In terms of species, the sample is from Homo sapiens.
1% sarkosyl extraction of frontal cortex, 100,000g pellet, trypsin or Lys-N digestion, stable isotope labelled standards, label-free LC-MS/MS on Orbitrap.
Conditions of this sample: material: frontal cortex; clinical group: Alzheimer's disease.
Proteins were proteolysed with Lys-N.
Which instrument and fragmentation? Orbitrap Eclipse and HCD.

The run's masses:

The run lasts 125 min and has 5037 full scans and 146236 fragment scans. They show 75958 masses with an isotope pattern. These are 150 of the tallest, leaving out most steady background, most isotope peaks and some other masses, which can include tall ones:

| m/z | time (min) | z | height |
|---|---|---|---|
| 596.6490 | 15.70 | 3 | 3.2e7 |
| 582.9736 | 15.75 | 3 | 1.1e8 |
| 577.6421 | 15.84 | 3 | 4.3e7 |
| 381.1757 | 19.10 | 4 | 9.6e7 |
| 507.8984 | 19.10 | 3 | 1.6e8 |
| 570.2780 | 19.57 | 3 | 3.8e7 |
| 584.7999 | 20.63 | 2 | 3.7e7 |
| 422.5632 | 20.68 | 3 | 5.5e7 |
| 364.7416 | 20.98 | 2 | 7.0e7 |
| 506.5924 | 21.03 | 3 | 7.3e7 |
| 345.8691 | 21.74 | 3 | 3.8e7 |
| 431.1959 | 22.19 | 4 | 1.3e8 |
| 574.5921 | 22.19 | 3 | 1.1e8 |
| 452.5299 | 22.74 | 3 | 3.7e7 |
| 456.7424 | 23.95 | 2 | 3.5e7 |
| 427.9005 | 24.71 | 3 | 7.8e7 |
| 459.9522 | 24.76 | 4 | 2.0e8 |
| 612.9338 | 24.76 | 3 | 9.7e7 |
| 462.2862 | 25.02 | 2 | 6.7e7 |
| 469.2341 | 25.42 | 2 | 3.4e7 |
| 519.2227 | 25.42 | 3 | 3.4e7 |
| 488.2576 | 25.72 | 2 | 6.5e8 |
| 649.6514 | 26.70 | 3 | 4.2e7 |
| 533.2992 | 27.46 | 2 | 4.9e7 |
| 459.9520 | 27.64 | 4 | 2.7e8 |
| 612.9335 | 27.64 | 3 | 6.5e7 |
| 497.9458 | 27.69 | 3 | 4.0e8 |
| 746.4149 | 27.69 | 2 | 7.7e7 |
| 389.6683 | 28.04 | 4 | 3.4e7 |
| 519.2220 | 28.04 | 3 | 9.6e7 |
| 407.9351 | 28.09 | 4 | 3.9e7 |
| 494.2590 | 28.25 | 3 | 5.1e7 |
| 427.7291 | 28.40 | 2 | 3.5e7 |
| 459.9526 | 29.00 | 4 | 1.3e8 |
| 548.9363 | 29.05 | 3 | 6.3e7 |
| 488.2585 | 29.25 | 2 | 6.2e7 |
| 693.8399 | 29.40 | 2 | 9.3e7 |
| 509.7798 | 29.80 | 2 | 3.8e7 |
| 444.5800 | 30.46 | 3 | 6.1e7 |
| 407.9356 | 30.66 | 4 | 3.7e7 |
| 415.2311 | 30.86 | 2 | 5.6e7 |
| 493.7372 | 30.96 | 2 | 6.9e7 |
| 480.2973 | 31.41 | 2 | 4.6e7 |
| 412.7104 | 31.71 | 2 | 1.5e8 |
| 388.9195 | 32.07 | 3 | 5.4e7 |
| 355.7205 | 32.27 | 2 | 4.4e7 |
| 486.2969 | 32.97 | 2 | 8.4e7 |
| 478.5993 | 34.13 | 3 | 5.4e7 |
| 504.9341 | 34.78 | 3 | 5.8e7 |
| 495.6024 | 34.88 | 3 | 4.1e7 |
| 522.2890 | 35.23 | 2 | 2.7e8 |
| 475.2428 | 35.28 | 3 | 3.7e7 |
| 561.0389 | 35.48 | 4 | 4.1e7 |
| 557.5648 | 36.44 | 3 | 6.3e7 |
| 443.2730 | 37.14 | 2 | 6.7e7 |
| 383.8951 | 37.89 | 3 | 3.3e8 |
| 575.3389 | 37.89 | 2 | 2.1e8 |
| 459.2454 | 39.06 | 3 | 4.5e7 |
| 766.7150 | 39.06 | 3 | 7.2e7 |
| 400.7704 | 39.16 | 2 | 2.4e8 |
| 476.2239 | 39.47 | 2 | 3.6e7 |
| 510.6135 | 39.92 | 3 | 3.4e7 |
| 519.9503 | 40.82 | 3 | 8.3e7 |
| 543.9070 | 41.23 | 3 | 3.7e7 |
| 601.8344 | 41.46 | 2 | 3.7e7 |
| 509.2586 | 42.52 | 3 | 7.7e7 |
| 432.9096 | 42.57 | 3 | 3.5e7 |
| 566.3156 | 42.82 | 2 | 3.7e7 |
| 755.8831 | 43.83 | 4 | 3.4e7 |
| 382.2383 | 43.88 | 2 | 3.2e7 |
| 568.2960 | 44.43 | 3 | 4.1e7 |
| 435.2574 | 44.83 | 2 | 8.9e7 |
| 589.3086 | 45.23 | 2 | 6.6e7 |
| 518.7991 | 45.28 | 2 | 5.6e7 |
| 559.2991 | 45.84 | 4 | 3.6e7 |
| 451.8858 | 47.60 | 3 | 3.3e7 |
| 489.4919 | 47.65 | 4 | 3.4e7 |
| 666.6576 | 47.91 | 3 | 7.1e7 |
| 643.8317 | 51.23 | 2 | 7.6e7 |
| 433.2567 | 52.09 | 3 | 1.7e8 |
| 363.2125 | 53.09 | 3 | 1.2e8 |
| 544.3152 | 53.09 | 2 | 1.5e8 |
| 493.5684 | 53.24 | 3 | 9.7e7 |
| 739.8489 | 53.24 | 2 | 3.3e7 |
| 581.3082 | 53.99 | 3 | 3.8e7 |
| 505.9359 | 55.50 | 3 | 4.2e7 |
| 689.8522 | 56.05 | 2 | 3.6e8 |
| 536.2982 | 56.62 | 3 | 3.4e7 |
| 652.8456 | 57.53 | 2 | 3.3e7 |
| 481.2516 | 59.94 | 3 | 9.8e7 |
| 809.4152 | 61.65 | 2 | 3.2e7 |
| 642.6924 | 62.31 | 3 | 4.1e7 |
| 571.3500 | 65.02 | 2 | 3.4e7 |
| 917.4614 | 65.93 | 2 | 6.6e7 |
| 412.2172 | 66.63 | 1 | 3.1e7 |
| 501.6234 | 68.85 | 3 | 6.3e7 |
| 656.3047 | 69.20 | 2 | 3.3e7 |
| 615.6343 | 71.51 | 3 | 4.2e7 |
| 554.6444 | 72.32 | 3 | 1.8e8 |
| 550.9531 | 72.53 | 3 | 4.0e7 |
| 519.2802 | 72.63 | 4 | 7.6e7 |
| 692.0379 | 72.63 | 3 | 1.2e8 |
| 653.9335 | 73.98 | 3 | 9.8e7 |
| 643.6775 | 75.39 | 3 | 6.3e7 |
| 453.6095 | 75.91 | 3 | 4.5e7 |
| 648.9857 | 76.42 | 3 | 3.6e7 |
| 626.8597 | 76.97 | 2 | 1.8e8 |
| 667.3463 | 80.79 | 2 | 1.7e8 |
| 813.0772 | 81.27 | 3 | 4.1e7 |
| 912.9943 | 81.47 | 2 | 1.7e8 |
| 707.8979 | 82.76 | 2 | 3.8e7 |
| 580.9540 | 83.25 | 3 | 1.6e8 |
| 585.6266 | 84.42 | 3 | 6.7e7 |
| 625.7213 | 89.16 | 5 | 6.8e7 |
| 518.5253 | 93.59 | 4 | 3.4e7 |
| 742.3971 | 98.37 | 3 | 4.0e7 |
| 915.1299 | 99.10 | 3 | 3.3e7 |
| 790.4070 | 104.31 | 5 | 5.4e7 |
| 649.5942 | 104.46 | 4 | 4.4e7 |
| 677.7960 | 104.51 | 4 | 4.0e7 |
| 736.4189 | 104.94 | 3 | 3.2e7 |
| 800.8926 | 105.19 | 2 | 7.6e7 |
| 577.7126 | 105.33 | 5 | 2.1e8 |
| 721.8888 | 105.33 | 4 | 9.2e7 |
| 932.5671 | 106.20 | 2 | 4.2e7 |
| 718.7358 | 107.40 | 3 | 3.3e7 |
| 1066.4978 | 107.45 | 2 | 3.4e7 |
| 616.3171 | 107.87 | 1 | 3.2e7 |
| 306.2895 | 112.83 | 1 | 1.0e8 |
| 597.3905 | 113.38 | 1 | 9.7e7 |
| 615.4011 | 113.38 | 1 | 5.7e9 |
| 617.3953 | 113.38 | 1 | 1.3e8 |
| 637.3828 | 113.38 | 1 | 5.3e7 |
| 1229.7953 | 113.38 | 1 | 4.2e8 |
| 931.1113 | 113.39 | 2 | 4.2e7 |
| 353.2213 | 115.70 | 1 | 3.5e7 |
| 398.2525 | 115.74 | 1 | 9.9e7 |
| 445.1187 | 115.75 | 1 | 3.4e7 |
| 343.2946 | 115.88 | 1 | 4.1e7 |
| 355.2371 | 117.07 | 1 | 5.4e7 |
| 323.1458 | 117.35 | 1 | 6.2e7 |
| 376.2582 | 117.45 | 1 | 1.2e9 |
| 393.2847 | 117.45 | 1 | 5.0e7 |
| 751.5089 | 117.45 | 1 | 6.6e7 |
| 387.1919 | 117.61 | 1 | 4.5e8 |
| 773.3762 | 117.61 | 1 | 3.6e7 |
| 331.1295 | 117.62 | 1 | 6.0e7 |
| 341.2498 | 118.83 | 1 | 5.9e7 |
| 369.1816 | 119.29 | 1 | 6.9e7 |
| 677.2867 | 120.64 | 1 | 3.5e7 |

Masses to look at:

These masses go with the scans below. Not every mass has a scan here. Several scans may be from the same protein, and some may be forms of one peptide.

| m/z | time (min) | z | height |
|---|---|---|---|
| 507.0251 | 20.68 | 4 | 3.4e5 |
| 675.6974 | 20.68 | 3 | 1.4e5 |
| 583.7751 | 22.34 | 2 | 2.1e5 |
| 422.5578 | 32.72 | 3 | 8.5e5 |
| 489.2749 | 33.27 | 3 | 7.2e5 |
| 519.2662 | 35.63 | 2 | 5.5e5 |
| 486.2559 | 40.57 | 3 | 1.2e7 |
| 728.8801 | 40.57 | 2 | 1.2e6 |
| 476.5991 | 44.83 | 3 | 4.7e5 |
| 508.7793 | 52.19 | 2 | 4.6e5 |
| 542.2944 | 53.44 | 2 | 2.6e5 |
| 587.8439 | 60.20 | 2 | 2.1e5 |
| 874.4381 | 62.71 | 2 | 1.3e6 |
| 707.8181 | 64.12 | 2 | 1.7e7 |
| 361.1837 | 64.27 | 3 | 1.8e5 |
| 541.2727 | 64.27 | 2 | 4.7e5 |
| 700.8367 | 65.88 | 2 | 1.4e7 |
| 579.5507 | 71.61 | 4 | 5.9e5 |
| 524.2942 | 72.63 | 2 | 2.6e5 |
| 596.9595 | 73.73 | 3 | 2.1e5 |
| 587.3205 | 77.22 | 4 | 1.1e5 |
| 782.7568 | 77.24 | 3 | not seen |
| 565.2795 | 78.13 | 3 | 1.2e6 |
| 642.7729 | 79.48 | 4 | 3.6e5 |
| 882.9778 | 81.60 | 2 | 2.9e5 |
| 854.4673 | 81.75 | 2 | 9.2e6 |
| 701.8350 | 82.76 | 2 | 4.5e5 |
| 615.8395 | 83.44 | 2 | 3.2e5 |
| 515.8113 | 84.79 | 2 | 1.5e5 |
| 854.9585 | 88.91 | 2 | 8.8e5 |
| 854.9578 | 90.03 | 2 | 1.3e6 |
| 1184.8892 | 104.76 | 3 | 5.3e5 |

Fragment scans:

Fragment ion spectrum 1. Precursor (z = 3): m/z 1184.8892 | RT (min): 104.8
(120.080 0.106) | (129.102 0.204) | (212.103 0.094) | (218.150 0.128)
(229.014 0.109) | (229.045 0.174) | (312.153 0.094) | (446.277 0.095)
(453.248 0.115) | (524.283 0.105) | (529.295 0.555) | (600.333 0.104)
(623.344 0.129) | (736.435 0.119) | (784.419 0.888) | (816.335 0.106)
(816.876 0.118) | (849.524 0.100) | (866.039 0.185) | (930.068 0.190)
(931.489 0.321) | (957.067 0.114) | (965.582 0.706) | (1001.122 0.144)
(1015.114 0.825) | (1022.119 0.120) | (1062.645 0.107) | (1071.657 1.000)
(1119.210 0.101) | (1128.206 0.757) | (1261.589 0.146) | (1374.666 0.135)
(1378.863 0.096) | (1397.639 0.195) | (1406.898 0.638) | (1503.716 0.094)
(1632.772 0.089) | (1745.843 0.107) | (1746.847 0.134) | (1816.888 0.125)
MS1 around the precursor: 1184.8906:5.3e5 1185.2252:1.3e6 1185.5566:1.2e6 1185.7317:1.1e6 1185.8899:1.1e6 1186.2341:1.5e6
Peak assignments: 218.15 -> y(2), 529.30 -> y(5), 600.33 -> y(6), 784.42 -> y(8), 931.49 -> y(9), 446.28 -> b(4), 1261.59 -> b(11), 1374.67 -> b(12), 1503.72 -> b(13), 1632.77 -> b(14), 816.88 -> b(14)^2, 1745.84 -> b(15), 1816.89 -> b(16), 312.15 -> internal-PDV, 120.08 -> F immonium, 1746.85 -> b(15) iso1
Best candidate: KIGFPETTEEELEEIASENSDC(cam)IFPSAPDVKA, 90%
Source protein: Serine-threonine kinase receptor-associated protein (STRAP, Q9Y3F4)

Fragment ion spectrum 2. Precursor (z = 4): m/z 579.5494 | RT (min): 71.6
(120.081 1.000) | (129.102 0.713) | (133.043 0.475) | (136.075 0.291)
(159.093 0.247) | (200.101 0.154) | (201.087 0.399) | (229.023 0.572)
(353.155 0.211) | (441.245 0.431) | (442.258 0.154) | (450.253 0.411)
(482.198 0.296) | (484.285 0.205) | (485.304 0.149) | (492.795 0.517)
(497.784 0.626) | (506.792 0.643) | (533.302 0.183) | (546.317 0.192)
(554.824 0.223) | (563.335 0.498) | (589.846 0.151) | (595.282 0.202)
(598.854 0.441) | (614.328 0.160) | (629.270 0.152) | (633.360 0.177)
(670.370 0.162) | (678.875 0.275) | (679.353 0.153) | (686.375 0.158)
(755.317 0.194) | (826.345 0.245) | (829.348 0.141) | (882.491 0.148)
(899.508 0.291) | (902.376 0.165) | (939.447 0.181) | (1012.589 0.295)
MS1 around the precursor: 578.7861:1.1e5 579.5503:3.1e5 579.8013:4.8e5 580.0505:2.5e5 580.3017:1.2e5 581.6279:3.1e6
Peak assignments: 129.10 -> b(2)^2, 485.30 -> b(4), 899.51 -> b(8), 450.25 -> b(8)^2, 1012.59 -> b(9), 506.79 -> b(9)^2, 563.34 -> b(10)^2, 598.85 -> b(11)^2, 678.88 -> b(12)^2, 201.09 -> y(2)-NH3, 829.35 -> y(7)-NH3, 441.25 -> b(8)-H2O^2, 497.78 -> b(9)-H2O^2, 554.82 -> b(10)-NH3^2, 589.85 -> b(11)-H2O^2, 353.16 -> internal-SHQ, 482.20 -> internal-ESHQ, 120.08 -> F immonium, 133.04 -> C(cam) immonium
Best candidate: KKIDGQQTIIAC(cam)IESHQFQA, 90%
Source protein: F-actin-capping protein subunit alpha-2 (CAPZA2, P47755)

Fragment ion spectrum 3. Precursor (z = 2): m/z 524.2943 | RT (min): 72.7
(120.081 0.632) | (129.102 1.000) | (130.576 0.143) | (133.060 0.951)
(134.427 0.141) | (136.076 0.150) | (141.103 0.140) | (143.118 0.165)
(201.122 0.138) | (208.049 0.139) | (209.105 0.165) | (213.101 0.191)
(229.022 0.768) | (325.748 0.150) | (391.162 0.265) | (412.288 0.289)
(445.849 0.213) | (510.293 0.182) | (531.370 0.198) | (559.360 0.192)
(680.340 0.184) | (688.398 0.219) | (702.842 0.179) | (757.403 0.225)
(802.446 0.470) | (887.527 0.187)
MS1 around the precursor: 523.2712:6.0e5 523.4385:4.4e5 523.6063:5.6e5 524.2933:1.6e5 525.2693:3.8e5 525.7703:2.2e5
Peak assignments: 133.06 -> y(1), 412.29 -> b(4), 559.36 -> b(5), 688.40 -> b(6), 802.45 -> b(7), 391.16 -> internal-FEN, 120.08 -> F immonium
Best candidate: KLGIFENLN, 99%
Source protein: Phosphatidylinositol-3-phosphate phosphatase MTMR1 (MTMR1, Q13613)

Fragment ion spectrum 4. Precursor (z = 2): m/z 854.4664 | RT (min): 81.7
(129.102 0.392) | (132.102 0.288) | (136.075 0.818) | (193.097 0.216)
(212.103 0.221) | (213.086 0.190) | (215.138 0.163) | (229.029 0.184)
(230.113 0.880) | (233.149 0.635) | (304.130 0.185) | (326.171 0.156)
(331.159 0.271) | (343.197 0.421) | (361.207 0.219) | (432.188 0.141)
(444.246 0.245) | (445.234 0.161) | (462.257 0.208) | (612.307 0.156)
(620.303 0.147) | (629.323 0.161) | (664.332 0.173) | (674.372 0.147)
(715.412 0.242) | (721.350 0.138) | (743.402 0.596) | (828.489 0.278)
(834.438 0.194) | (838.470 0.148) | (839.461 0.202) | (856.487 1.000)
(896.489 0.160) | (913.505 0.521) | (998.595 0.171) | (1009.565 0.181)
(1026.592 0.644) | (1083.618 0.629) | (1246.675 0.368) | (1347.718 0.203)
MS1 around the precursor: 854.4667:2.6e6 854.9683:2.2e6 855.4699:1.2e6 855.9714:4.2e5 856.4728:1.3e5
Peak assignments: 132.10 -> y(1), 233.15 -> y(2), 361.21 -> y(3), 462.26 -> y(4), 743.40 -> b(7), 856.49 -> b(8), 913.51 -> b(9), 1026.59 -> b(10), 1083.62 -> b(11), 1246.68 -> b(12), 1347.72 -> b(13), 674.37 -> b(13)^2, 215.14 -> y(2)-H2O, 343.20 -> y(3)-H2O, 444.25 -> y(4)-H2O, 664.33 -> y(6)-H2O, 834.44 -> y(8)-H2O, 612.31 -> b(6)-H2O, 838.47 -> b(8)-H2O, 839.46 -> b(8)-NH3, 896.49 -> b(9)-NH3, 1009.57 -> b(10)-NH3, 715.41 -> a(7), 828.49 -> a(8), 998.60 -> a(10), 212.10 -> internal-TQ-H2O, 230.11 -> internal-TQ, 331.16 -> internal-TQT, 136.08 -> Y immonium
Best candidate: KVNNSSLIGLGYTQTL, 99%
Source protein: Non-selective voltage-gated ion channel VDAC1 (VDAC1, P21796)

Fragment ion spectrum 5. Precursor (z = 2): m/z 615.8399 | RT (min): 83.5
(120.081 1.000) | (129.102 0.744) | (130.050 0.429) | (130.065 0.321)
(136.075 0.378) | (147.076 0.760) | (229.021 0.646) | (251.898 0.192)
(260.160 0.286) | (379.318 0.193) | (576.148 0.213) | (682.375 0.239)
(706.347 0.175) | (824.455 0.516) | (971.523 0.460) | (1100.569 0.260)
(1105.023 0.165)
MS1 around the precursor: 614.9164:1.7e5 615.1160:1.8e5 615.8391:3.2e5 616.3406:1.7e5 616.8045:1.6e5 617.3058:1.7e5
Peak assignments: 147.08 -> y(1), 260.16 -> y(2), 682.38 -> b(6), 824.46 -> b(8), 971.52 -> b(9), 130.05 -> y(1)-NH3, 120.08 -> F immonium
Best candidate: KIDPEVAAFLQ, 90%
Source protein: Phosphomannomutase 1 (PMM1, Q92871)

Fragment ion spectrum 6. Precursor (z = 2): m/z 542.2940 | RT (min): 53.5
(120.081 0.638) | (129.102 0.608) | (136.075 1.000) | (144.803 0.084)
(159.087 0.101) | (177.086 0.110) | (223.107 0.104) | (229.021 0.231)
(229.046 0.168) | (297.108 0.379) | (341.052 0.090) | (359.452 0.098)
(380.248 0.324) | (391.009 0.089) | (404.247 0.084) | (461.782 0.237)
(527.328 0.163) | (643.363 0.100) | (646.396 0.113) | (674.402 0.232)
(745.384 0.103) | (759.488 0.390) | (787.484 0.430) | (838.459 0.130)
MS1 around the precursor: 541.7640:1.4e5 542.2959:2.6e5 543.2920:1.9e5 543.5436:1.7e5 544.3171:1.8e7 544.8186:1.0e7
Peak assignments: 297.11 -> y(2), 527.33 -> b(4), 674.40 -> b(5), 787.48 -> b(6), 759.49 -> a(6), 120.08 -> F immonium, 136.08 -> Y immonium
Best candidate: KRLEFLYD, 85%
Source protein: Protein transport protein Sec31A (SEC31A, O94979)

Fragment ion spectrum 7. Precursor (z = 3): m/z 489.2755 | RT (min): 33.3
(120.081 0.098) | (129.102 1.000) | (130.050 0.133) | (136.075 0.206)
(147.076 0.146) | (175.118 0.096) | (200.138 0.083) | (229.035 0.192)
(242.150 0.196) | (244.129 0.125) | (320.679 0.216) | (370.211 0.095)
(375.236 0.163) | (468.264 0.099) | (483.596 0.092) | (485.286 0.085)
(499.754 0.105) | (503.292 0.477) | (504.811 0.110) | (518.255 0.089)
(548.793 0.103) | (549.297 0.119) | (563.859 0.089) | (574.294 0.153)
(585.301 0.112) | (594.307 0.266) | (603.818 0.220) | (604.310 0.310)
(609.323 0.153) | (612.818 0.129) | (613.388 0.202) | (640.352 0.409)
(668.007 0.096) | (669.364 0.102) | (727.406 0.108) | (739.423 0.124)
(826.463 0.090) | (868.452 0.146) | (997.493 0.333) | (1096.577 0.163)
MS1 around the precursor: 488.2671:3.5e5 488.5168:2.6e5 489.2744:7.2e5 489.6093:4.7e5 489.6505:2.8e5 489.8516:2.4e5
Peak assignments: 175.12 -> y(1), 375.24 -> y(3), 503.29 -> y(4), 640.35 -> y(5), 320.68 -> y(5)^2, 739.42 -> y(6), 370.21 -> y(6)^2, 868.45 -> y(7), 997.49 -> y(8), 1096.58 -> y(9), 548.79 -> y(9)^2, 612.82 -> y(10)^2, 669.36 -> y(11)^2, 727.41 -> b(6), 826.46 -> b(7), 485.29 -> y(4)-H2O, 603.82 -> y(10)-H2O^2, 604.31 -> y(10)-NH3^2, 483.60 -> prec-NH3^3, 242.15 -> internal-LQ, 549.30 -> y(9)^2 iso1
Best candidate: KLQVEEVHQLSR, 99%
Source protein: Diablo IAP-binding mitochondrial protein (DIABLO, Q9NR28)

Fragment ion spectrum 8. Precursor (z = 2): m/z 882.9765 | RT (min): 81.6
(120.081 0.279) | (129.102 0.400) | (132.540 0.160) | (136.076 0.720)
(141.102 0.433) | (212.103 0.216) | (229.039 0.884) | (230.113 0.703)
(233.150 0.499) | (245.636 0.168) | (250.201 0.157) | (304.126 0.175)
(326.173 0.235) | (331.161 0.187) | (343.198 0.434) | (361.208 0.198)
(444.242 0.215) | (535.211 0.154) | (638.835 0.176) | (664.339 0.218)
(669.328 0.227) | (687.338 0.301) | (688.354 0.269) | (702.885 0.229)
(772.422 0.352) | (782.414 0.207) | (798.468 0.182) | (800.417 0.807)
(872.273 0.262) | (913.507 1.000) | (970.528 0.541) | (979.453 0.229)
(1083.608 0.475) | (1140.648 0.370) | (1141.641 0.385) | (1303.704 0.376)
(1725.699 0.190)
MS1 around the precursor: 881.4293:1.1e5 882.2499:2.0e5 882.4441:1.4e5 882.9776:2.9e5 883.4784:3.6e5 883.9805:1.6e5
Peak assignments: none
Best candidate: no peptide assigned

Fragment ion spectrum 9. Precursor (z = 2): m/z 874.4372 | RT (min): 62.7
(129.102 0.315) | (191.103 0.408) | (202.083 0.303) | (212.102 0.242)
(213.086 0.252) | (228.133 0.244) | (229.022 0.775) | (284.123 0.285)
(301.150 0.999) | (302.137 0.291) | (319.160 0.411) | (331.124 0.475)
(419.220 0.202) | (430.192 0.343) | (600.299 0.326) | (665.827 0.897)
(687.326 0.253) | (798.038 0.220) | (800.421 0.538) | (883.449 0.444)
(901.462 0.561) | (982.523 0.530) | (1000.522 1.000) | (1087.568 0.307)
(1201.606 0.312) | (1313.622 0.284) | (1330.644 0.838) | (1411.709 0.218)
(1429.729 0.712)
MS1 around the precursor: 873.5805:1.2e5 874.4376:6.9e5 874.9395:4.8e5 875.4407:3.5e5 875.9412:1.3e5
Peak assignments: 191.10 -> y(2), 319.16 -> y(3), 600.30 -> b(5), 687.33 -> b(6), 800.42 -> b(7), 901.46 -> b(8), 1000.52 -> b(9), 1087.57 -> b(10), 1201.61 -> b(11), 1330.64 -> b(12), 665.83 -> b(12)^2, 1429.73 -> b(13), 301.15 -> y(3)-H2O, 302.14 -> y(3)-NH3, 883.45 -> b(8)-H2O, 982.52 -> b(9)-H2O, 1313.62 -> b(12)-NH3, 1411.71 -> b(13)-H2O, 202.08 -> internal-SN, 228.13 -> internal-VQ, 331.12 -> internal-QDS, 430.19 -> internal-VSNE
Best candidate: KDIQDSLTVSNEVQTA, 99%
Source protein: F-actin-capping protein subunit alpha-2 (CAPZA2, P47755)

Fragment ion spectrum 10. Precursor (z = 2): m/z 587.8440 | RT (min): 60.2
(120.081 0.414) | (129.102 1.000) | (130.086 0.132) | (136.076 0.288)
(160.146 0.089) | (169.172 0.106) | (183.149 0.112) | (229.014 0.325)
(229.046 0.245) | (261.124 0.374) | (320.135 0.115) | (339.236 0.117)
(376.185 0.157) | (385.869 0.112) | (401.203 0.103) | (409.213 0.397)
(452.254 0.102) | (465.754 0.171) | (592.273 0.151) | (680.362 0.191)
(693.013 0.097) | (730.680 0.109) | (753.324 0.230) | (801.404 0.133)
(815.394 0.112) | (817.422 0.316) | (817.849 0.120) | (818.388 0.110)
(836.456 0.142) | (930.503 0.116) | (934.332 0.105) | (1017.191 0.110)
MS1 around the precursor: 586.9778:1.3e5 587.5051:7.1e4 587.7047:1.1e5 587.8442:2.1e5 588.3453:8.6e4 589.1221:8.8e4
Peak assignments: 836.46 -> y(7), 339.24 -> b(3), 680.36 -> b(6), 817.42 -> b(7), 409.21 -> b(7)^2, 930.50 -> b(8), 465.75 -> b(8)^2, 592.27 -> internal-PDEHL
Best candidate: KPIPDEHLIL, 90%
Source protein: Protein transport protein Sec31A (SEC31A, O94979)

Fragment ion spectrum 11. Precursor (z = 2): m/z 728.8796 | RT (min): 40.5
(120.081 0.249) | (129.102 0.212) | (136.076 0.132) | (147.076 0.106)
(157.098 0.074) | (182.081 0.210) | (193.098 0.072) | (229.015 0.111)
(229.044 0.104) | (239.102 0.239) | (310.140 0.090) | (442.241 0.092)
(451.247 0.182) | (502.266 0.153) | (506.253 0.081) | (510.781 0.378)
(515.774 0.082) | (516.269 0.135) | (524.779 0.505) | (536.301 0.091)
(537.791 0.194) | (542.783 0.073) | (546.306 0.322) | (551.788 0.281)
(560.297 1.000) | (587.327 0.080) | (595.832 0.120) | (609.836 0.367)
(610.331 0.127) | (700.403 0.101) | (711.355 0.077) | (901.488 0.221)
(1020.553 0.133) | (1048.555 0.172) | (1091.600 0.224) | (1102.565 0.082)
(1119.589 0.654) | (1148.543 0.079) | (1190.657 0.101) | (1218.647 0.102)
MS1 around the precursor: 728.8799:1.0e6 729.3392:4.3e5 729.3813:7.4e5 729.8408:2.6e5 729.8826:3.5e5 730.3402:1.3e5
Peak assignments: 182.08 -> y(1), 239.10 -> y(2), 700.40 -> b(6), 901.49 -> b(8), 451.25 -> b(8)^2, 1048.56 -> b(9), 524.78 -> b(9)^2, 1119.59 -> b(10), 560.30 -> b(10)^2, 1218.65 -> b(11), 609.84 -> b(11)^2, 442.24 -> b(8)-H2O^2, 515.77 -> b(9)-H2O^2, 516.27 -> b(9)-NH3^2, 1102.57 -> b(10)-NH3, 551.79 -> b(10)-NH3^2, 1020.55 -> a(9), 1091.60 -> a(10), 1190.66 -> a(11), 129.10 -> internal-VG-CO, 157.10 -> internal-VG, 120.08 -> F immonium, 136.08 -> Y immonium
Best candidate: KSRVTQSNFAVGY, 99%
Source protein: Non-selective voltage-gated ion channel VDAC1 (VDAC1, P21796)

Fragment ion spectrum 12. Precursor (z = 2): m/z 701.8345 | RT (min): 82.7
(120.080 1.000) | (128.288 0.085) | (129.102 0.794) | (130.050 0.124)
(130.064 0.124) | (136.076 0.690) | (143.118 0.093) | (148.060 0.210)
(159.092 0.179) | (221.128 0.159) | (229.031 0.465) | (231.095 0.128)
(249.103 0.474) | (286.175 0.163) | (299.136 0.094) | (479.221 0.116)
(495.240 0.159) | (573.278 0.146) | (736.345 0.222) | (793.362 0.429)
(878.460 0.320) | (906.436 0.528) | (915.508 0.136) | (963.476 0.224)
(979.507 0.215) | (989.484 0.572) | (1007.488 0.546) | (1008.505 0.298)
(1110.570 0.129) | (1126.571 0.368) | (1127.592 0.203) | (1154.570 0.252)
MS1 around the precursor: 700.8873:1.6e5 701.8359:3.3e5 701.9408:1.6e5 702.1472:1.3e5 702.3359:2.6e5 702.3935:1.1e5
Peak assignments: 148.06 -> y(1), 249.10 -> y(2), 573.28 -> b(4), 736.35 -> b(5), 793.36 -> b(6), 906.44 -> b(7), 1007.49 -> b(8), 1154.57 -> b(9), 130.05 -> y(1)-H2O, 231.10 -> y(2)-H2O, 479.22 -> y(4)-H2O, 989.48 -> b(8)-H2O, 495.24 -> b(8)-H2O^2, 1126.57 -> a(9), 120.08 -> F immonium, 136.08 -> Y immonium, 159.09 -> W immonium
Best candidate: RWTEYGLTFTE, 99%
Source protein: Non-selective voltage-gated ion channel VDAC1 (VDAC1, P21796)

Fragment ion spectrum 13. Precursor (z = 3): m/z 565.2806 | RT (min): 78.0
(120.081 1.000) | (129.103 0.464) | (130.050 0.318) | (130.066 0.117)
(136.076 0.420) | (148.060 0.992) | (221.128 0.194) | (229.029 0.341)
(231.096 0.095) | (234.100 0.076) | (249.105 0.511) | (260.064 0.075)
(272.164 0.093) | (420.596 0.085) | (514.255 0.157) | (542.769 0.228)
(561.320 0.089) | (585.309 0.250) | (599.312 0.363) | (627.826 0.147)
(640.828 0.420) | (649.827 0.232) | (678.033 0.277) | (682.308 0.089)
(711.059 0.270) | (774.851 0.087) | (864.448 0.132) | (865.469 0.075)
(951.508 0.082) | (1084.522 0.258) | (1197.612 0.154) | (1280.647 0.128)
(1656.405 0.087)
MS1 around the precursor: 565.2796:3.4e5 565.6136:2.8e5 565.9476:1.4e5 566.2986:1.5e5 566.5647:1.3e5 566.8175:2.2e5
Compared with scan 12, the neutral mass is about 291.17 Da heavier. Shared peaks include that scan's y(1) and y(2). Shifted by that mass: scan 12's b(4) to 864.45 (b(6) here), b(6) to 1084.52 (b(8) here), b(7) to 1197.61 (b(9) here).
Peak assignments: 148.06 -> y(1), 249.11 -> y(2), 864.45 -> b(6), 514.26 -> b(7)^2, 1084.52 -> b(8), 542.77 -> b(8)^2, 1197.61 -> b(9), 599.31 -> b(9)^2, 649.83 -> b(10)^2, 130.05 -> y(1)-H2O, 231.10 -> y(2)-H2O, 774.85 -> y(12)-NH3^2, 1280.65 -> b(10)-H2O, 640.83 -> b(10)-H2O^2, 272.16 -> internal-GLT, 120.08 -> F immonium, 136.08 -> Y immonium
Best candidate: KYRWTEYGLTFTE, 99%
Source protein: Non-selective voltage-gated ion channel VDAC1 (VDAC1, P21796)

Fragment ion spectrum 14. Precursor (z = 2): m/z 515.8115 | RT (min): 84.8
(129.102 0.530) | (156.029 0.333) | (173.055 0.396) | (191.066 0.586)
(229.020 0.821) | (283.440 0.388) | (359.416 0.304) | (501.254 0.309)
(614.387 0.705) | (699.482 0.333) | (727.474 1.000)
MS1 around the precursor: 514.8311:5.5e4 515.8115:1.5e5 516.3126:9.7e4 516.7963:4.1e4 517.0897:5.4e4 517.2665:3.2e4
Peak assignments: 191.07 -> y(2), 614.39 -> b(6), 727.47 -> b(7), 173.06 -> y(2)-H2O
Best candidate: KLTLSALLDG, 45%; or KLTLSALIDG, 45%
These differ only by I and L, which have the same mass.
Source protein: Non-selective voltage-gated ion channel VDAC1 (VDAC1, P21796) (or a close relative)

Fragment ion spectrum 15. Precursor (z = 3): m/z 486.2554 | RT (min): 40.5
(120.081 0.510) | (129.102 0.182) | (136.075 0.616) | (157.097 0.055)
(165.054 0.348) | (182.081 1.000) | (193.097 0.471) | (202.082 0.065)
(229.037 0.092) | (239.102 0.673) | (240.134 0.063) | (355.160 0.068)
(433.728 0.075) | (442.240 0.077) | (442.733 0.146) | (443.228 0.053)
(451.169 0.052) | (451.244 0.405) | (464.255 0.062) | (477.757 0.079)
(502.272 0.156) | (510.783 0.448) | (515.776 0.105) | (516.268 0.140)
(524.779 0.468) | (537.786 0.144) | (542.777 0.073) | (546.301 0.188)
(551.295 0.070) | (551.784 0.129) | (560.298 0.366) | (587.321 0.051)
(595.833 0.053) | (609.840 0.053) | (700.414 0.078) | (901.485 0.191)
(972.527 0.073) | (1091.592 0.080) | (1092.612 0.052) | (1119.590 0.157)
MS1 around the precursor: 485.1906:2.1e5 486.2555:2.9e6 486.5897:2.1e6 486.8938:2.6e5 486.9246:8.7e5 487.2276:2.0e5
Same neutral mass as scan 11, at another charge and at about the same time. The peaks in common include scan 11's b(6), b(8), b(8)^2, b(9)^2, b(10), b(10)^2, y(1) and y(2).
Peak assignments: 182.08 -> y(1), 239.10 -> y(2), 700.41 -> b(6), 901.49 -> b(8), 451.24 -> b(8)^2, 524.78 -> b(9)^2, 1119.59 -> b(10), 560.30 -> b(10)^2, 442.24 -> b(8)-H2O^2, 442.73 -> b(8)-NH3^2, 515.78 -> b(9)-H2O^2, 516.27 -> b(9)-NH3^2, 551.30 -> b(10)-H2O^2, 551.78 -> b(10)-NH3^2, 1091.59 -> a(10), 129.10 -> internal-VG-CO, 157.10 -> internal-VG, 202.08 -> internal-SN, 120.08 -> F immonium, 136.08 -> Y immonium
Best candidate: KSRVTQSNFAVGY, 99%
Source protein: Non-selective voltage-gated ion channel VDAC1 (VDAC1, P21796)

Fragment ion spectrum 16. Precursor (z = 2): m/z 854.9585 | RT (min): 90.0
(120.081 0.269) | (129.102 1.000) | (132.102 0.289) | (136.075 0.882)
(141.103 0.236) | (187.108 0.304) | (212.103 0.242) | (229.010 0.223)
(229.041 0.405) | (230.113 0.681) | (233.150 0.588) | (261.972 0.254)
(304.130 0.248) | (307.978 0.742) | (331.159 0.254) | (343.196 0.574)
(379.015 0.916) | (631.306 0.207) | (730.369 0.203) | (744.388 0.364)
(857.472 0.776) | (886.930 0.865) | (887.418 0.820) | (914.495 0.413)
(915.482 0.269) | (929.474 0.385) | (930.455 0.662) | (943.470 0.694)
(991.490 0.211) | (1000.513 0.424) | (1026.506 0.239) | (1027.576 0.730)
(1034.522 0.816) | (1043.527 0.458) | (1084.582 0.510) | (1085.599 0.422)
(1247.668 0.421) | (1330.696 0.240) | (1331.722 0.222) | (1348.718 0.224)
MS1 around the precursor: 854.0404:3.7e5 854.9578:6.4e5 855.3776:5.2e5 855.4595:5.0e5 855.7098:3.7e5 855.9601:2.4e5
Compared with scan 4, the neutral mass is about 0.98 Da heavier. The peaks in common include that scan's y(1) and y(2). Moved by the same mass: scan 4's b(7) to 744.39, b(8) to 857.47, b(9) to 914.50, b(10) to 1027.58, b(12) to 1247.67.
Peak assignments: 132.10 -> y(1), 233.15 -> y(2), 631.31 -> b(6), 744.39 -> b(7), 857.47 -> b(8), 914.50 -> b(9), 1027.58 -> b(10), 1247.67 -> b(12), 1348.72 -> b(13), 343.20 -> y(3)-H2O, 1330.70 -> b(13)-H2O, 730.37 -> b(14)-NH3^2, 331.16 -> internal-TQT, 136.08 -> Y immonium
Best candidate: KVNN(deam)SSLIGLGYTQTL, 65%; or KVN(deam)NSSLIGLGYTQTL, 30%
The doubt is over which residue is modified.
Source protein: Non-selective voltage-gated ion channel VDAC1 (VDAC1, P21796)

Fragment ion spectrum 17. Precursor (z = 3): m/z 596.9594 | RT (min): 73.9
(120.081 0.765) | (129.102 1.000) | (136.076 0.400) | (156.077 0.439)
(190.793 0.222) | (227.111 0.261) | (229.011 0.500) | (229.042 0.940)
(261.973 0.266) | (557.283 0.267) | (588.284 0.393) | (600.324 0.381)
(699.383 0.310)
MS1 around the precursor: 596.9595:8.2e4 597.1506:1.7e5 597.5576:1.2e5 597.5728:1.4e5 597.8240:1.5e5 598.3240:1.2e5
Peak assignments: 156.08 -> y(1), 227.11 -> y(2), 588.28 -> y(5), 600.32 -> b(5), 699.38 -> b(6)
Best candidate: KVWDAVSGDELM(ox)TLAH as its M+1 isotope, 90%
Source protein: Serine-threonine kinase receptor-associated protein (STRAP, Q9Y3F4)

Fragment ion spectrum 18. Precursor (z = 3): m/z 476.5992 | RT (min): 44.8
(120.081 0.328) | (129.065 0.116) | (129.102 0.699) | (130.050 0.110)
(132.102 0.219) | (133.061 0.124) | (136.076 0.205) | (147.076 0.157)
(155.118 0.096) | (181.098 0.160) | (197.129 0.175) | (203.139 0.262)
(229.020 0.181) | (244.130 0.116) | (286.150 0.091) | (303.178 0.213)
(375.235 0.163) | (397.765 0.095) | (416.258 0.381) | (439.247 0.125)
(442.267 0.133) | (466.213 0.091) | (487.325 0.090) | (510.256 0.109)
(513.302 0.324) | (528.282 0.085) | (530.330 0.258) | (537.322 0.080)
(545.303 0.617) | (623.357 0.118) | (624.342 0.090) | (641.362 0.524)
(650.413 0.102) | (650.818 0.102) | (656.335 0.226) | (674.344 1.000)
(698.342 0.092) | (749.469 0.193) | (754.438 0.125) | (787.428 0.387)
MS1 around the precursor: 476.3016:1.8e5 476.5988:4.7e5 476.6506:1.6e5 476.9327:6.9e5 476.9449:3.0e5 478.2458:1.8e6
Peak assignments: 147.08 -> y(1), 303.18 -> y(2), 416.26 -> y(3), 545.30 -> y(4), 674.34 -> y(5), 787.43 -> y(6), 442.27 -> b(4), 513.30 -> b(5), 641.36 -> b(6), 754.44 -> b(7), 129.07 -> y(1)-H2O, 130.05 -> y(1)-NH3, 286.15 -> y(2)-NH3, 528.28 -> y(4)-NH3, 656.34 -> y(5)-H2O, 623.36 -> b(6)-H2O, 624.34 -> b(6)-NH3
Best candidate: KLAEAQIEELRQ, 99%
Source protein: Diablo IAP-binding mitochondrial protein (DIABLO, Q9NR28)

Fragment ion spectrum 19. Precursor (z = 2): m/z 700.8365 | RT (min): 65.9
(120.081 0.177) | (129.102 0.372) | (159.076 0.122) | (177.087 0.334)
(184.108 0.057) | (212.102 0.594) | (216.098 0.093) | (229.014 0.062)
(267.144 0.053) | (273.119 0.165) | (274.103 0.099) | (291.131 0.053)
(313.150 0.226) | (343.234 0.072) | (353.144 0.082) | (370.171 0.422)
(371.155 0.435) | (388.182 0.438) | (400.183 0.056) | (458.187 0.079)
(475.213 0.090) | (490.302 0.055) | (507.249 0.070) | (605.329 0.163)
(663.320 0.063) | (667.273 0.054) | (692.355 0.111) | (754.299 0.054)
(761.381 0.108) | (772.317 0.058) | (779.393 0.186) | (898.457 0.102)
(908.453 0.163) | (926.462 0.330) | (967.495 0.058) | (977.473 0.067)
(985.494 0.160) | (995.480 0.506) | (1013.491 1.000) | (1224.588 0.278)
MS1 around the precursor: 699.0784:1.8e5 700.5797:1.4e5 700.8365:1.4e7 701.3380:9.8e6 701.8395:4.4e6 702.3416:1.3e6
Peak assignments: 177.09 -> y(2), 291.13 -> y(3), 388.18 -> y(4), 475.21 -> y(5), 343.23 -> b(3), 490.30 -> b(4), 605.33 -> b(5), 692.36 -> b(6), 779.39 -> b(7), 926.46 -> b(8), 1013.49 -> b(9), 507.25 -> b(9)^2, 1224.59 -> b(11), 663.32 -> b(12)^2, 159.08 -> y(2)-H2O, 273.12 -> y(3)-H2O, 274.10 -> y(3)-NH3, 370.17 -> y(4)-H2O, 371.16 -> y(4)-NH3, 458.19 -> y(5)-NH3, 761.38 -> b(7)-H2O, 908.45 -> b(8)-H2O, 995.48 -> b(9)-H2O, 985.49 -> a(9), 184.11 -> internal-PN-CO, 212.10 -> internal-PN, 216.10 -> internal-NT, 313.15 -> internal-PNT, 400.18 -> internal-SPNT, 120.08 -> F immonium
Best candidate: KLTFDSSFSPNTG, 99%
Source protein: Non-selective voltage-gated ion channel VDAC1 (VDAC1, P21796)

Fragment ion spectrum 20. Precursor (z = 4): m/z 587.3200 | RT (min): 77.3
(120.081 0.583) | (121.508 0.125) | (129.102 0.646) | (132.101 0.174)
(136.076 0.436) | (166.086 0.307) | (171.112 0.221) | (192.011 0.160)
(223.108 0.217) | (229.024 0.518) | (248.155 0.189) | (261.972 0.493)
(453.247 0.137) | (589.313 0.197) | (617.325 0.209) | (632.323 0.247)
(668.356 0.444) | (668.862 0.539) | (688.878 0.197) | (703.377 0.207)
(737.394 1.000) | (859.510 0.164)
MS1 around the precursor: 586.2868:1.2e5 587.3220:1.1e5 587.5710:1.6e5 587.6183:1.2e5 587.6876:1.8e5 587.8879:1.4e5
Peak assignments: 453.25 -> y(7)^2, 632.32 -> y(11)^2, 688.88 -> y(12)^2, 737.39 -> y(13)^2, 703.38 -> b(6), 120.08 -> F immonium
Best candidate: KVTLTC(cam)VAPLSGVDFQLRRGE, 90%
Source protein: Alpha-1B-glycoprotein (A1BG, P04217)

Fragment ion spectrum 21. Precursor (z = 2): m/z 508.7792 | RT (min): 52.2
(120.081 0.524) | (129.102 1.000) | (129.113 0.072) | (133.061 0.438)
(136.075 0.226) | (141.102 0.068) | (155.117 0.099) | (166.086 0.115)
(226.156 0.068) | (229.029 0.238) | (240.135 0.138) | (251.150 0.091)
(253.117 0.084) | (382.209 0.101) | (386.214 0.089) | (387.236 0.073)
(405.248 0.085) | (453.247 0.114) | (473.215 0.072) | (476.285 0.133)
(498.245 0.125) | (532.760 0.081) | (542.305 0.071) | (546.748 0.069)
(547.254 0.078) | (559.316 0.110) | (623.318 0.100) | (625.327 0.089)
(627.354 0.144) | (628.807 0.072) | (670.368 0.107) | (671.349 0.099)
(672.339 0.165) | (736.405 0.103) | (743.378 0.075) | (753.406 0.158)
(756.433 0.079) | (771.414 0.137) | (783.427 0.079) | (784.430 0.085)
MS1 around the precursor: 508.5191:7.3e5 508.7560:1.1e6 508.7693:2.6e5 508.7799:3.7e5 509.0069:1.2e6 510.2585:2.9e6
Peak assignments: 133.06 -> y(1), 542.31 -> b(5), 670.37 -> b(7), 771.41 -> b(8), 386.21 -> b(8)^2, 743.38 -> y(7)-NH3, 240.14 -> b(3)-NH3, 753.41 -> b(8)-H2O
Best candidate: KGAVWGATLN, 90%
Source protein: Serine-threonine kinase receptor-associated protein (STRAP, Q9Y3F4)

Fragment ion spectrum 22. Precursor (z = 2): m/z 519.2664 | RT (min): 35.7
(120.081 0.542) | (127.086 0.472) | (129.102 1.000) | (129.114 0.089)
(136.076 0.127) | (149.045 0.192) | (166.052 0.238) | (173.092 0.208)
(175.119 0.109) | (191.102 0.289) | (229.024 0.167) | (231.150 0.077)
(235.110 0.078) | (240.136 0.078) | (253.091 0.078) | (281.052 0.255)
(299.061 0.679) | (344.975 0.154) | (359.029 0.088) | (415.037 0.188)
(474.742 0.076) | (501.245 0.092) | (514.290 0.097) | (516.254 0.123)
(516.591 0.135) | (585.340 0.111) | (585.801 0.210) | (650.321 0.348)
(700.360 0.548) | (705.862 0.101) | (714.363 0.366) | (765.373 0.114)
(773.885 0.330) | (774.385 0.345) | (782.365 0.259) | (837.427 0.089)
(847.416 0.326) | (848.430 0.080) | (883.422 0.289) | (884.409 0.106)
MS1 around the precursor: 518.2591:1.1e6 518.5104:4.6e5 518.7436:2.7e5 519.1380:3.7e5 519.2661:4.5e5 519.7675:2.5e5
Peak assignments: 191.10 -> y(2), 514.29 -> b(6), 585.34 -> b(7), 700.36 -> b(8), 847.42 -> b(9), 474.74 -> b(10)^2, 173.09 -> y(2)-H2O, 120.08 -> F immonium
Best candidate: KAATAAADFTA, 99%
Source protein: Serine-threonine kinase receptor-associated protein (STRAP, Q9Y3F4)

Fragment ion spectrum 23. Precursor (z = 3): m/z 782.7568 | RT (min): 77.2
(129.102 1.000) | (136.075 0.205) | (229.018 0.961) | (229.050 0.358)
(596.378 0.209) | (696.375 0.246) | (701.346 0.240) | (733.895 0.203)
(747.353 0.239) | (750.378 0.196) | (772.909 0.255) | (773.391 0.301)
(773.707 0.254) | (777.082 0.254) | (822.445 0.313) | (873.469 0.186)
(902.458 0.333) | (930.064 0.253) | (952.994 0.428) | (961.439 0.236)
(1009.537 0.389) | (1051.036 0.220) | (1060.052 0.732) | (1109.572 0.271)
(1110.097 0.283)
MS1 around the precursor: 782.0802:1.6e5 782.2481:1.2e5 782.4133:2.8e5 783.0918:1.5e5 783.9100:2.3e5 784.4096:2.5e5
Peak assignments: 772.91 -> y(14)^2, 822.45 -> y(15)^2, 902.46 -> y(16)^2, 952.99 -> y(17)^2, 1009.54 -> y(18)^2, 1060.05 -> y(19)^2, 1109.57 -> y(20)^2, 1051.04 -> y(19)-H2O^2, 777.08 -> prec-NH3^3
Best candidate: KVTLTC(cam)VAPLSGVDFQLRRGE, 90%
Source protein: Alpha-1B-glycoprotein (A1BG, P04217)

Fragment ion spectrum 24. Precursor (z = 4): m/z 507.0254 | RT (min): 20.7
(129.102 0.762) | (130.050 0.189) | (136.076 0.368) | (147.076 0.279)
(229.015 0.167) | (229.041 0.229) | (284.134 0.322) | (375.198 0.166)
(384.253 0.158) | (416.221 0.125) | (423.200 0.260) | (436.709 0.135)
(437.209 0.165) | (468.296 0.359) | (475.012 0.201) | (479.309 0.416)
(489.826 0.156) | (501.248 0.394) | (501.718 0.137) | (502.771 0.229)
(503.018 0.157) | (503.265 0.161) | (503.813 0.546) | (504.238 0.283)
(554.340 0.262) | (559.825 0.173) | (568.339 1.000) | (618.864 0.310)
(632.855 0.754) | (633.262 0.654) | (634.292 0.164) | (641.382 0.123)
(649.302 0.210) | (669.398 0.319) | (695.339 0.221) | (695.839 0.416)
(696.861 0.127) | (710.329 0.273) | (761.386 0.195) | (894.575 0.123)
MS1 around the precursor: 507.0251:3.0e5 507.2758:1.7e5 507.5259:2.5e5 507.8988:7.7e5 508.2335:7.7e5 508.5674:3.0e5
Peak assignments: 375.20 -> y(3), 504.24 -> y(4), 761.39 -> y(6), 384.25 -> b(7)^2, 468.30 -> b(9)^2, 503.81 -> b(10)^2, 568.34 -> b(11)^2, 632.86 -> b(12)^2, 130.05 -> y(1)-H2O, 436.71 -> y(7)-H2O^2, 437.21 -> y(7)-NH3^2, 501.72 -> y(8)-NH3^2, 559.83 -> b(11)-NH3^2, 502.77 -> prec-NH3^4, 503.02 -> prec-NH3^4 iso1, 503.27 -> prec-NH3^4 iso2
Best candidate: KRRALAAPAAEEKEEARE, 90%
Source protein: Large neutral amino acids transporter small subunit 1 (SLC7A5, Q01650)

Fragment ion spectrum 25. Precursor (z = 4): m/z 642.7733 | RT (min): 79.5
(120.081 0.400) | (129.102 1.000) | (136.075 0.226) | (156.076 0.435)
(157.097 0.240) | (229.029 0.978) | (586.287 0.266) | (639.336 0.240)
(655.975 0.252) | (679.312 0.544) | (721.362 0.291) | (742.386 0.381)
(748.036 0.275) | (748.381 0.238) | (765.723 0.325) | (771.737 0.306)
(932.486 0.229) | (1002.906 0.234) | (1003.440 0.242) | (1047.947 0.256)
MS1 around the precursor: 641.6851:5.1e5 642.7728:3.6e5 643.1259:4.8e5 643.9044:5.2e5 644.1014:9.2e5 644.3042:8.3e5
Peak assignments: none
Best candidate: no peptide assigned

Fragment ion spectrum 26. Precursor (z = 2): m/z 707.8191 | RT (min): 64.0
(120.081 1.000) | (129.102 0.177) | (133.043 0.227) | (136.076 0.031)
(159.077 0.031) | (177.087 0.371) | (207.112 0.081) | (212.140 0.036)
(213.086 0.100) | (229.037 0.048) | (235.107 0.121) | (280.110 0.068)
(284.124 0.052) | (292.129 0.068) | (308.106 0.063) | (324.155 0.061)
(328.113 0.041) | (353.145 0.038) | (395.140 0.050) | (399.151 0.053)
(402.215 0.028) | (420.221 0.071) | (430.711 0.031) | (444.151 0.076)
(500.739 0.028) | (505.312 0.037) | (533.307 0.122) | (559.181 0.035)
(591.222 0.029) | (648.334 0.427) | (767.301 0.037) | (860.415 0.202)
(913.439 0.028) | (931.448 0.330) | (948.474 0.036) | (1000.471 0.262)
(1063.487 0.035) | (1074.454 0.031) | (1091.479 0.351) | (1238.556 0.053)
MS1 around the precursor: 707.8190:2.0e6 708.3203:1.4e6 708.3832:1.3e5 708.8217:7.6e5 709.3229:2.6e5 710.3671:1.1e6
Peak assignments: 177.09 -> y(2), 324.16 -> y(3), 767.30 -> y(7), 420.22 -> b(3), 533.31 -> b(4), 648.33 -> b(5), 860.42 -> b(7), 430.71 -> b(7)^2, 931.45 -> b(8), 1091.48 -> b(9), 1238.56 -> b(10), 159.08 -> y(2)-H2O, 402.22 -> b(3)-H2O, 913.44 -> b(8)-H2O, 1074.45 -> b(9)-NH3, 505.31 -> a(4), 1063.49 -> a(9), 207.11 -> internal-FS-CO, 213.09 -> internal-DP, 235.11 -> internal-FS, 280.11 -> internal-C(cam)F-CO, 284.12 -> internal-PDA, 292.13 -> internal-YQ, 308.11 -> internal-C(cam)F, 328.11 -> internal-DPD, 395.14 -> internal-C(cam)FS, 399.15 -> internal-DPDA, 444.15 -> internal-PDAC(cam), 591.22 -> internal-PDAC(cam)F, 120.08 -> F immonium, 133.04 -> C(cam) immonium, 136.08 -> Y immonium
Best candidate: KYQIDPDAC(cam)FSA, 99%
Source protein: Non-selective voltage-gated ion channel VDAC1 (VDAC1, P21796)

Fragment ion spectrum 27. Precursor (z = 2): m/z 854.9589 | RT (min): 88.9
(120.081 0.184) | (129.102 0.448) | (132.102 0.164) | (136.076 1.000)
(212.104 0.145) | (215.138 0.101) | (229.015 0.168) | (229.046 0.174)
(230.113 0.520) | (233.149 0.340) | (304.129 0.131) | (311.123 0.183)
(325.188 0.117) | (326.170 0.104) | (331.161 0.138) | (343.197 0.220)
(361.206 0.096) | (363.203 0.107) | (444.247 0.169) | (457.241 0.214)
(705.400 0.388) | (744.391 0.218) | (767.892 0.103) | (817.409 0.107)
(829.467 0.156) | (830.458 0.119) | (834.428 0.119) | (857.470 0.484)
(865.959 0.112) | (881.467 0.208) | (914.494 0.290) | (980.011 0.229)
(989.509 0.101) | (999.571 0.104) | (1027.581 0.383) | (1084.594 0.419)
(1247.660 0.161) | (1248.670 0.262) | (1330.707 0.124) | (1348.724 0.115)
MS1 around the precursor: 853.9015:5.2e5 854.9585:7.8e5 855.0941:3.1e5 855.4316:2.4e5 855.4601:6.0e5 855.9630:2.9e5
Compared with scan 4, this peptide measures about 0.98 Da heavier. Shared peaks include that scan's y(1), y(2) and y(3). Moved by the same mass: scan 4's b(7) to 744.39, b(8) to 857.47, b(9) to 914.49, b(10) to 1027.58, b(11) to 1084.59.
Peak assignments: 132.10 -> y(1), 233.15 -> y(2), 361.21 -> y(3), 457.24 -> b(4), 744.39 -> b(7), 857.47 -> b(8), 914.49 -> b(9), 1027.58 -> b(10), 1084.59 -> b(11), 1247.66 -> b(12), 1348.72 -> b(13), 215.14 -> y(2)-H2O, 343.20 -> y(3)-H2O, 444.25 -> y(4)-H2O, 834.43 -> y(8)-H2O, 325.19 -> b(3)-NH3, 1330.71 -> b(13)-H2O, 212.10 -> internal-TQ-H2O, 230.11 -> internal-TQ, 331.16 -> internal-TQT, 136.08 -> Y immonium
Best candidate: KVNN(deam)SSLIGLGYTQTL, 55%; or KVN(deam)NSSLIGLGYTQTL, 40%
The doubt is over which residue is modified.
Source protein: Non-selective voltage-gated ion channel VDAC1 (VDAC1, P21796)

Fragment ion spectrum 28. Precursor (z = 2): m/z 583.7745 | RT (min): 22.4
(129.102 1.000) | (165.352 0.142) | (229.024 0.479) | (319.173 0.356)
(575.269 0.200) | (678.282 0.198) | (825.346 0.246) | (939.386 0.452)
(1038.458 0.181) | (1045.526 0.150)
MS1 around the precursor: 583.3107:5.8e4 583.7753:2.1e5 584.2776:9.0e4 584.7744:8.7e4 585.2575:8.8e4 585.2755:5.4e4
Peak assignments: 319.17 -> y(3), 678.28 -> y(6), 825.35 -> y(7), 939.39 -> y(8), 1038.46 -> y(9), 575.27 -> prec-NH3^2
Best candidate: KVNFEDDSRG, 99%
Source protein: Protein transport protein Sec31A (SEC31A, O94979)

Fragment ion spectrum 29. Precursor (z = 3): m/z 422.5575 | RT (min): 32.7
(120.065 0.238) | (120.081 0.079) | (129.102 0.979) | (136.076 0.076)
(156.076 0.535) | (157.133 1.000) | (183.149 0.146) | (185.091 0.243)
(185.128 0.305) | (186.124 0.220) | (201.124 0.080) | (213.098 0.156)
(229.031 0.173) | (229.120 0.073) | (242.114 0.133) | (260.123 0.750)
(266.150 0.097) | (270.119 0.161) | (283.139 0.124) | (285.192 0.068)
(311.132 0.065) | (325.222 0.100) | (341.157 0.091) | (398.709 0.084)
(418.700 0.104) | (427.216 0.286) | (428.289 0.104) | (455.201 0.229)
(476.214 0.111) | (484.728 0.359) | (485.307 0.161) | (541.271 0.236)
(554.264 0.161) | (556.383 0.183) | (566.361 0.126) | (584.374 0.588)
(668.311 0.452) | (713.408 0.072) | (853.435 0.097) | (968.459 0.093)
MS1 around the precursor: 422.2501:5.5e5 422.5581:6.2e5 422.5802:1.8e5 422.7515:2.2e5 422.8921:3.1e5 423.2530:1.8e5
Peak assignments: 156.08 -> y(1), 213.10 -> y(2), 270.12 -> y(3), 341.16 -> y(4), 455.20 -> y(5), 554.26 -> y(6), 668.31 -> y(7), 398.71 -> y(8)^2, 853.44 -> y(9), 427.22 -> y(9)^2, 968.46 -> y(10), 484.73 -> y(10)^2, 541.27 -> y(11)^2, 185.13 -> b(2), 418.70 -> y(9)-NH3^2, 476.21 -> y(10)-NH3^2, 157.13 -> a(2), 186.12 -> internal-GK, 201.12 -> internal-LD-CO, 229.12 -> internal-LD
Best candidate: ALLDGKNVNAGGH, 99%
Source protein: Non-selective voltage-gated ion channel VDAC1 (VDAC1, P21796)

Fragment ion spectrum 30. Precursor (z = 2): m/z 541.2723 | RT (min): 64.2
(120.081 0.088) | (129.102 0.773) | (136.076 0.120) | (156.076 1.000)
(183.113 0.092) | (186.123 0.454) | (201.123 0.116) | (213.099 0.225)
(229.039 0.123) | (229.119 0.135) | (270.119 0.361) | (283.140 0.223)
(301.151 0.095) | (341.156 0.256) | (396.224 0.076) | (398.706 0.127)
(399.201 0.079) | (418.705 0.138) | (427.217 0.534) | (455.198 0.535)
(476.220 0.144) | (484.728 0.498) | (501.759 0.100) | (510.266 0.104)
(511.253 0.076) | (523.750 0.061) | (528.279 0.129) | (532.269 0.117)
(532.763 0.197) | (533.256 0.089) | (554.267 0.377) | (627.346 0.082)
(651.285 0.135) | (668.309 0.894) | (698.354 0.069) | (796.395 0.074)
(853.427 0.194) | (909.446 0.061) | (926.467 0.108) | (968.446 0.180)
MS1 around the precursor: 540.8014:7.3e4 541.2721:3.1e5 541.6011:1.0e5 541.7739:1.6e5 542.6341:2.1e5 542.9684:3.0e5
Relative to scan 29, the neutral mass is about 184.12 Da lighter. The peaks in common include scan 29's y(5), y(6), y(7), y(8)^2, y(9), y(9)^2, y(10) and y(10)^2.
Peak assignments: 156.08 -> y(1), 213.10 -> y(2), 270.12 -> y(3), 341.16 -> y(4), 455.20 -> y(5), 554.27 -> y(6), 668.31 -> y(7), 796.40 -> y(8), 398.71 -> y(8)^2, 853.43 -> y(9), 427.22 -> y(9)^2, 968.45 -> y(10), 484.73 -> y(10)^2, 229.12 -> b(2), 528.28 -> b(5), 627.35 -> b(6), 926.47 -> b(10), 651.29 -> y(7)-NH3, 418.71 -> y(9)-NH3^2, 476.22 -> y(10)-NH3^2, 396.22 -> b(4)-H2O, 510.27 -> b(5)-H2O, 511.25 -> b(5)-NH3, 909.45 -> b(10)-NH3, 201.12 -> a(2), 532.27 -> prec-H2O^2, 532.76 -> prec-NH3^2, 186.12 -> internal-GK, 301.15 -> internal-DGK
Best candidate: LDGKNVNAGGH, 99%
Source protein: Non-selective voltage-gated ion channel VDAC1 (VDAC1, P21796)

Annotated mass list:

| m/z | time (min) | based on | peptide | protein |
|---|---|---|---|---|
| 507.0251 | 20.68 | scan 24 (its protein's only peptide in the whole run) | KRRALAAPAAEEKEEARE | SLC7A5 (rests on one peptide) |
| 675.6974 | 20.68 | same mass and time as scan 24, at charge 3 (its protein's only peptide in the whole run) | KRRALAAPAAEEKEEARE | SLC7A5 (rests on one peptide) |
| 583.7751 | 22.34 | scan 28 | KVNFEDDSRG | SEC31A |
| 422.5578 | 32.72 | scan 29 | ALLDGKNVNAGGH | VDAC1 |
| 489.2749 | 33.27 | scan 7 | KLQVEEVHQLSR | DIABLO |
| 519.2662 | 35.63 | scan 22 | KAATAAADFTA | STRAP |
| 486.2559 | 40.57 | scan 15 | KSRVTQSNFAVGY | VDAC1 |
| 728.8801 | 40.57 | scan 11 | KSRVTQSNFAVGY | VDAC1 |
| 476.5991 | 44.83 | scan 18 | KLAEAQIEELRQ | DIABLO |
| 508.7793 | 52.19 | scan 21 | KGAVWGATLN | STRAP |
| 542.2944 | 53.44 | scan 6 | KRLEFLYD | SEC31A |
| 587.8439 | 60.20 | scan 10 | KPIPDEHLIL | SEC31A |
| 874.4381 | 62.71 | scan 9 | KDIQDSLTVSNEVQTA | CAPZA2 |
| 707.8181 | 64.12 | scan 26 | KYQIDPDAC(cam)FSA | VDAC1 |
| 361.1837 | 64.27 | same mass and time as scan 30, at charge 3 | LDGKNVNAGGH | VDAC1 |
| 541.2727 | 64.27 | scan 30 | LDGKNVNAGGH | VDAC1 |
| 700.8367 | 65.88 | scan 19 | KLTFDSSFSPNTG | VDAC1 |
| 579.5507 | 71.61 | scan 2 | KKIDGQQTIIAC(cam)IESHQFQA | CAPZA2 |
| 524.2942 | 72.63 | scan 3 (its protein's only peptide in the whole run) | KLGIFENLN | MTMR1 (rests on one peptide) |
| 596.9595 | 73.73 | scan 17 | KVWDAVSGDELM(ox)TLAH as its M+1 isotope | STRAP |
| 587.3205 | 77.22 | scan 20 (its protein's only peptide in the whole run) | KVTLTC(cam)VAPLSGVDFQLRRGE | A1BG (rests on one peptide) |
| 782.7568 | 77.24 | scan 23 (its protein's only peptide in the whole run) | KVTLTC(cam)VAPLSGVDFQLRRGE | A1BG (rests on one peptide) |
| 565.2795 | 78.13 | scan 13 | KYRWTEYGLTFTE | VDAC1 |
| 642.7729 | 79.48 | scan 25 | no label | - |
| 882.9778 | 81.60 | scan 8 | no label | - |
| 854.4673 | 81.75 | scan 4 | KVNNSSLIGLGYTQTL | VDAC1 |
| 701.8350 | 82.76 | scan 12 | RWTEYGLTFTE | VDAC1 |
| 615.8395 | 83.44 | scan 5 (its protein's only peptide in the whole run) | KIDPEVAAFLQ | PMM1 (rests on one peptide) |
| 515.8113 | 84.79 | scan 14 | KLTLSALLDG (I or L uncertain) | VDAC1 (or a close relative) |
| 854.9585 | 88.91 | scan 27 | KVNN(deam)SSLIGLGYTQTL (site uncertain) | VDAC1 |
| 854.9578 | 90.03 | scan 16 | KVNN(deam)SSLIGLGYTQTL (site uncertain) | VDAC1 |
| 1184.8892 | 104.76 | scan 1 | KIGFPETTEEELEEIASENSDC(cam)IFPSAPDVKA | STRAP |

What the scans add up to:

- Scans 1, 17, 21 and 22: 4 peptides of Serine-threonine kinase receptor-associated protein (STRAP, Q9Y3F4). These scans cover residues 59-68, 73-99 and 319-350 of its 350 residues.
- Scans 2 and 9: 2 peptides of F-actin-capping protein subunit alpha-2 (CAPZA2, P47755). These scans cover residues 146-165 and 210-225 of its 286 residues.
- Scans 4, 11, 12, 13, 14, 15, 16, 19, 26, 27, 29 and 30: 9 peptides of Non-selective voltage-gated ion channel VDAC1 (VDAC1, P21796). These scans cover residues 61-73, 96-108, 161-173, 224-251 and 256-273 of its 283 residues. 1 of the peptides could also come from a close relative.
- Scans 6, 10 and 28: 3 peptides of Protein transport protein Sec31A (SEC31A, O94979). These scans cover residues 478-487, 1110-1119 and 1148-1155 of its 1220 residues.
- Scans 7 and 18: 2 peptides of Diablo IAP-binding mitochondrial protein (DIABLO, Q9NR28). These scans cover residues 191-202 and 207-218 of its 239 residues.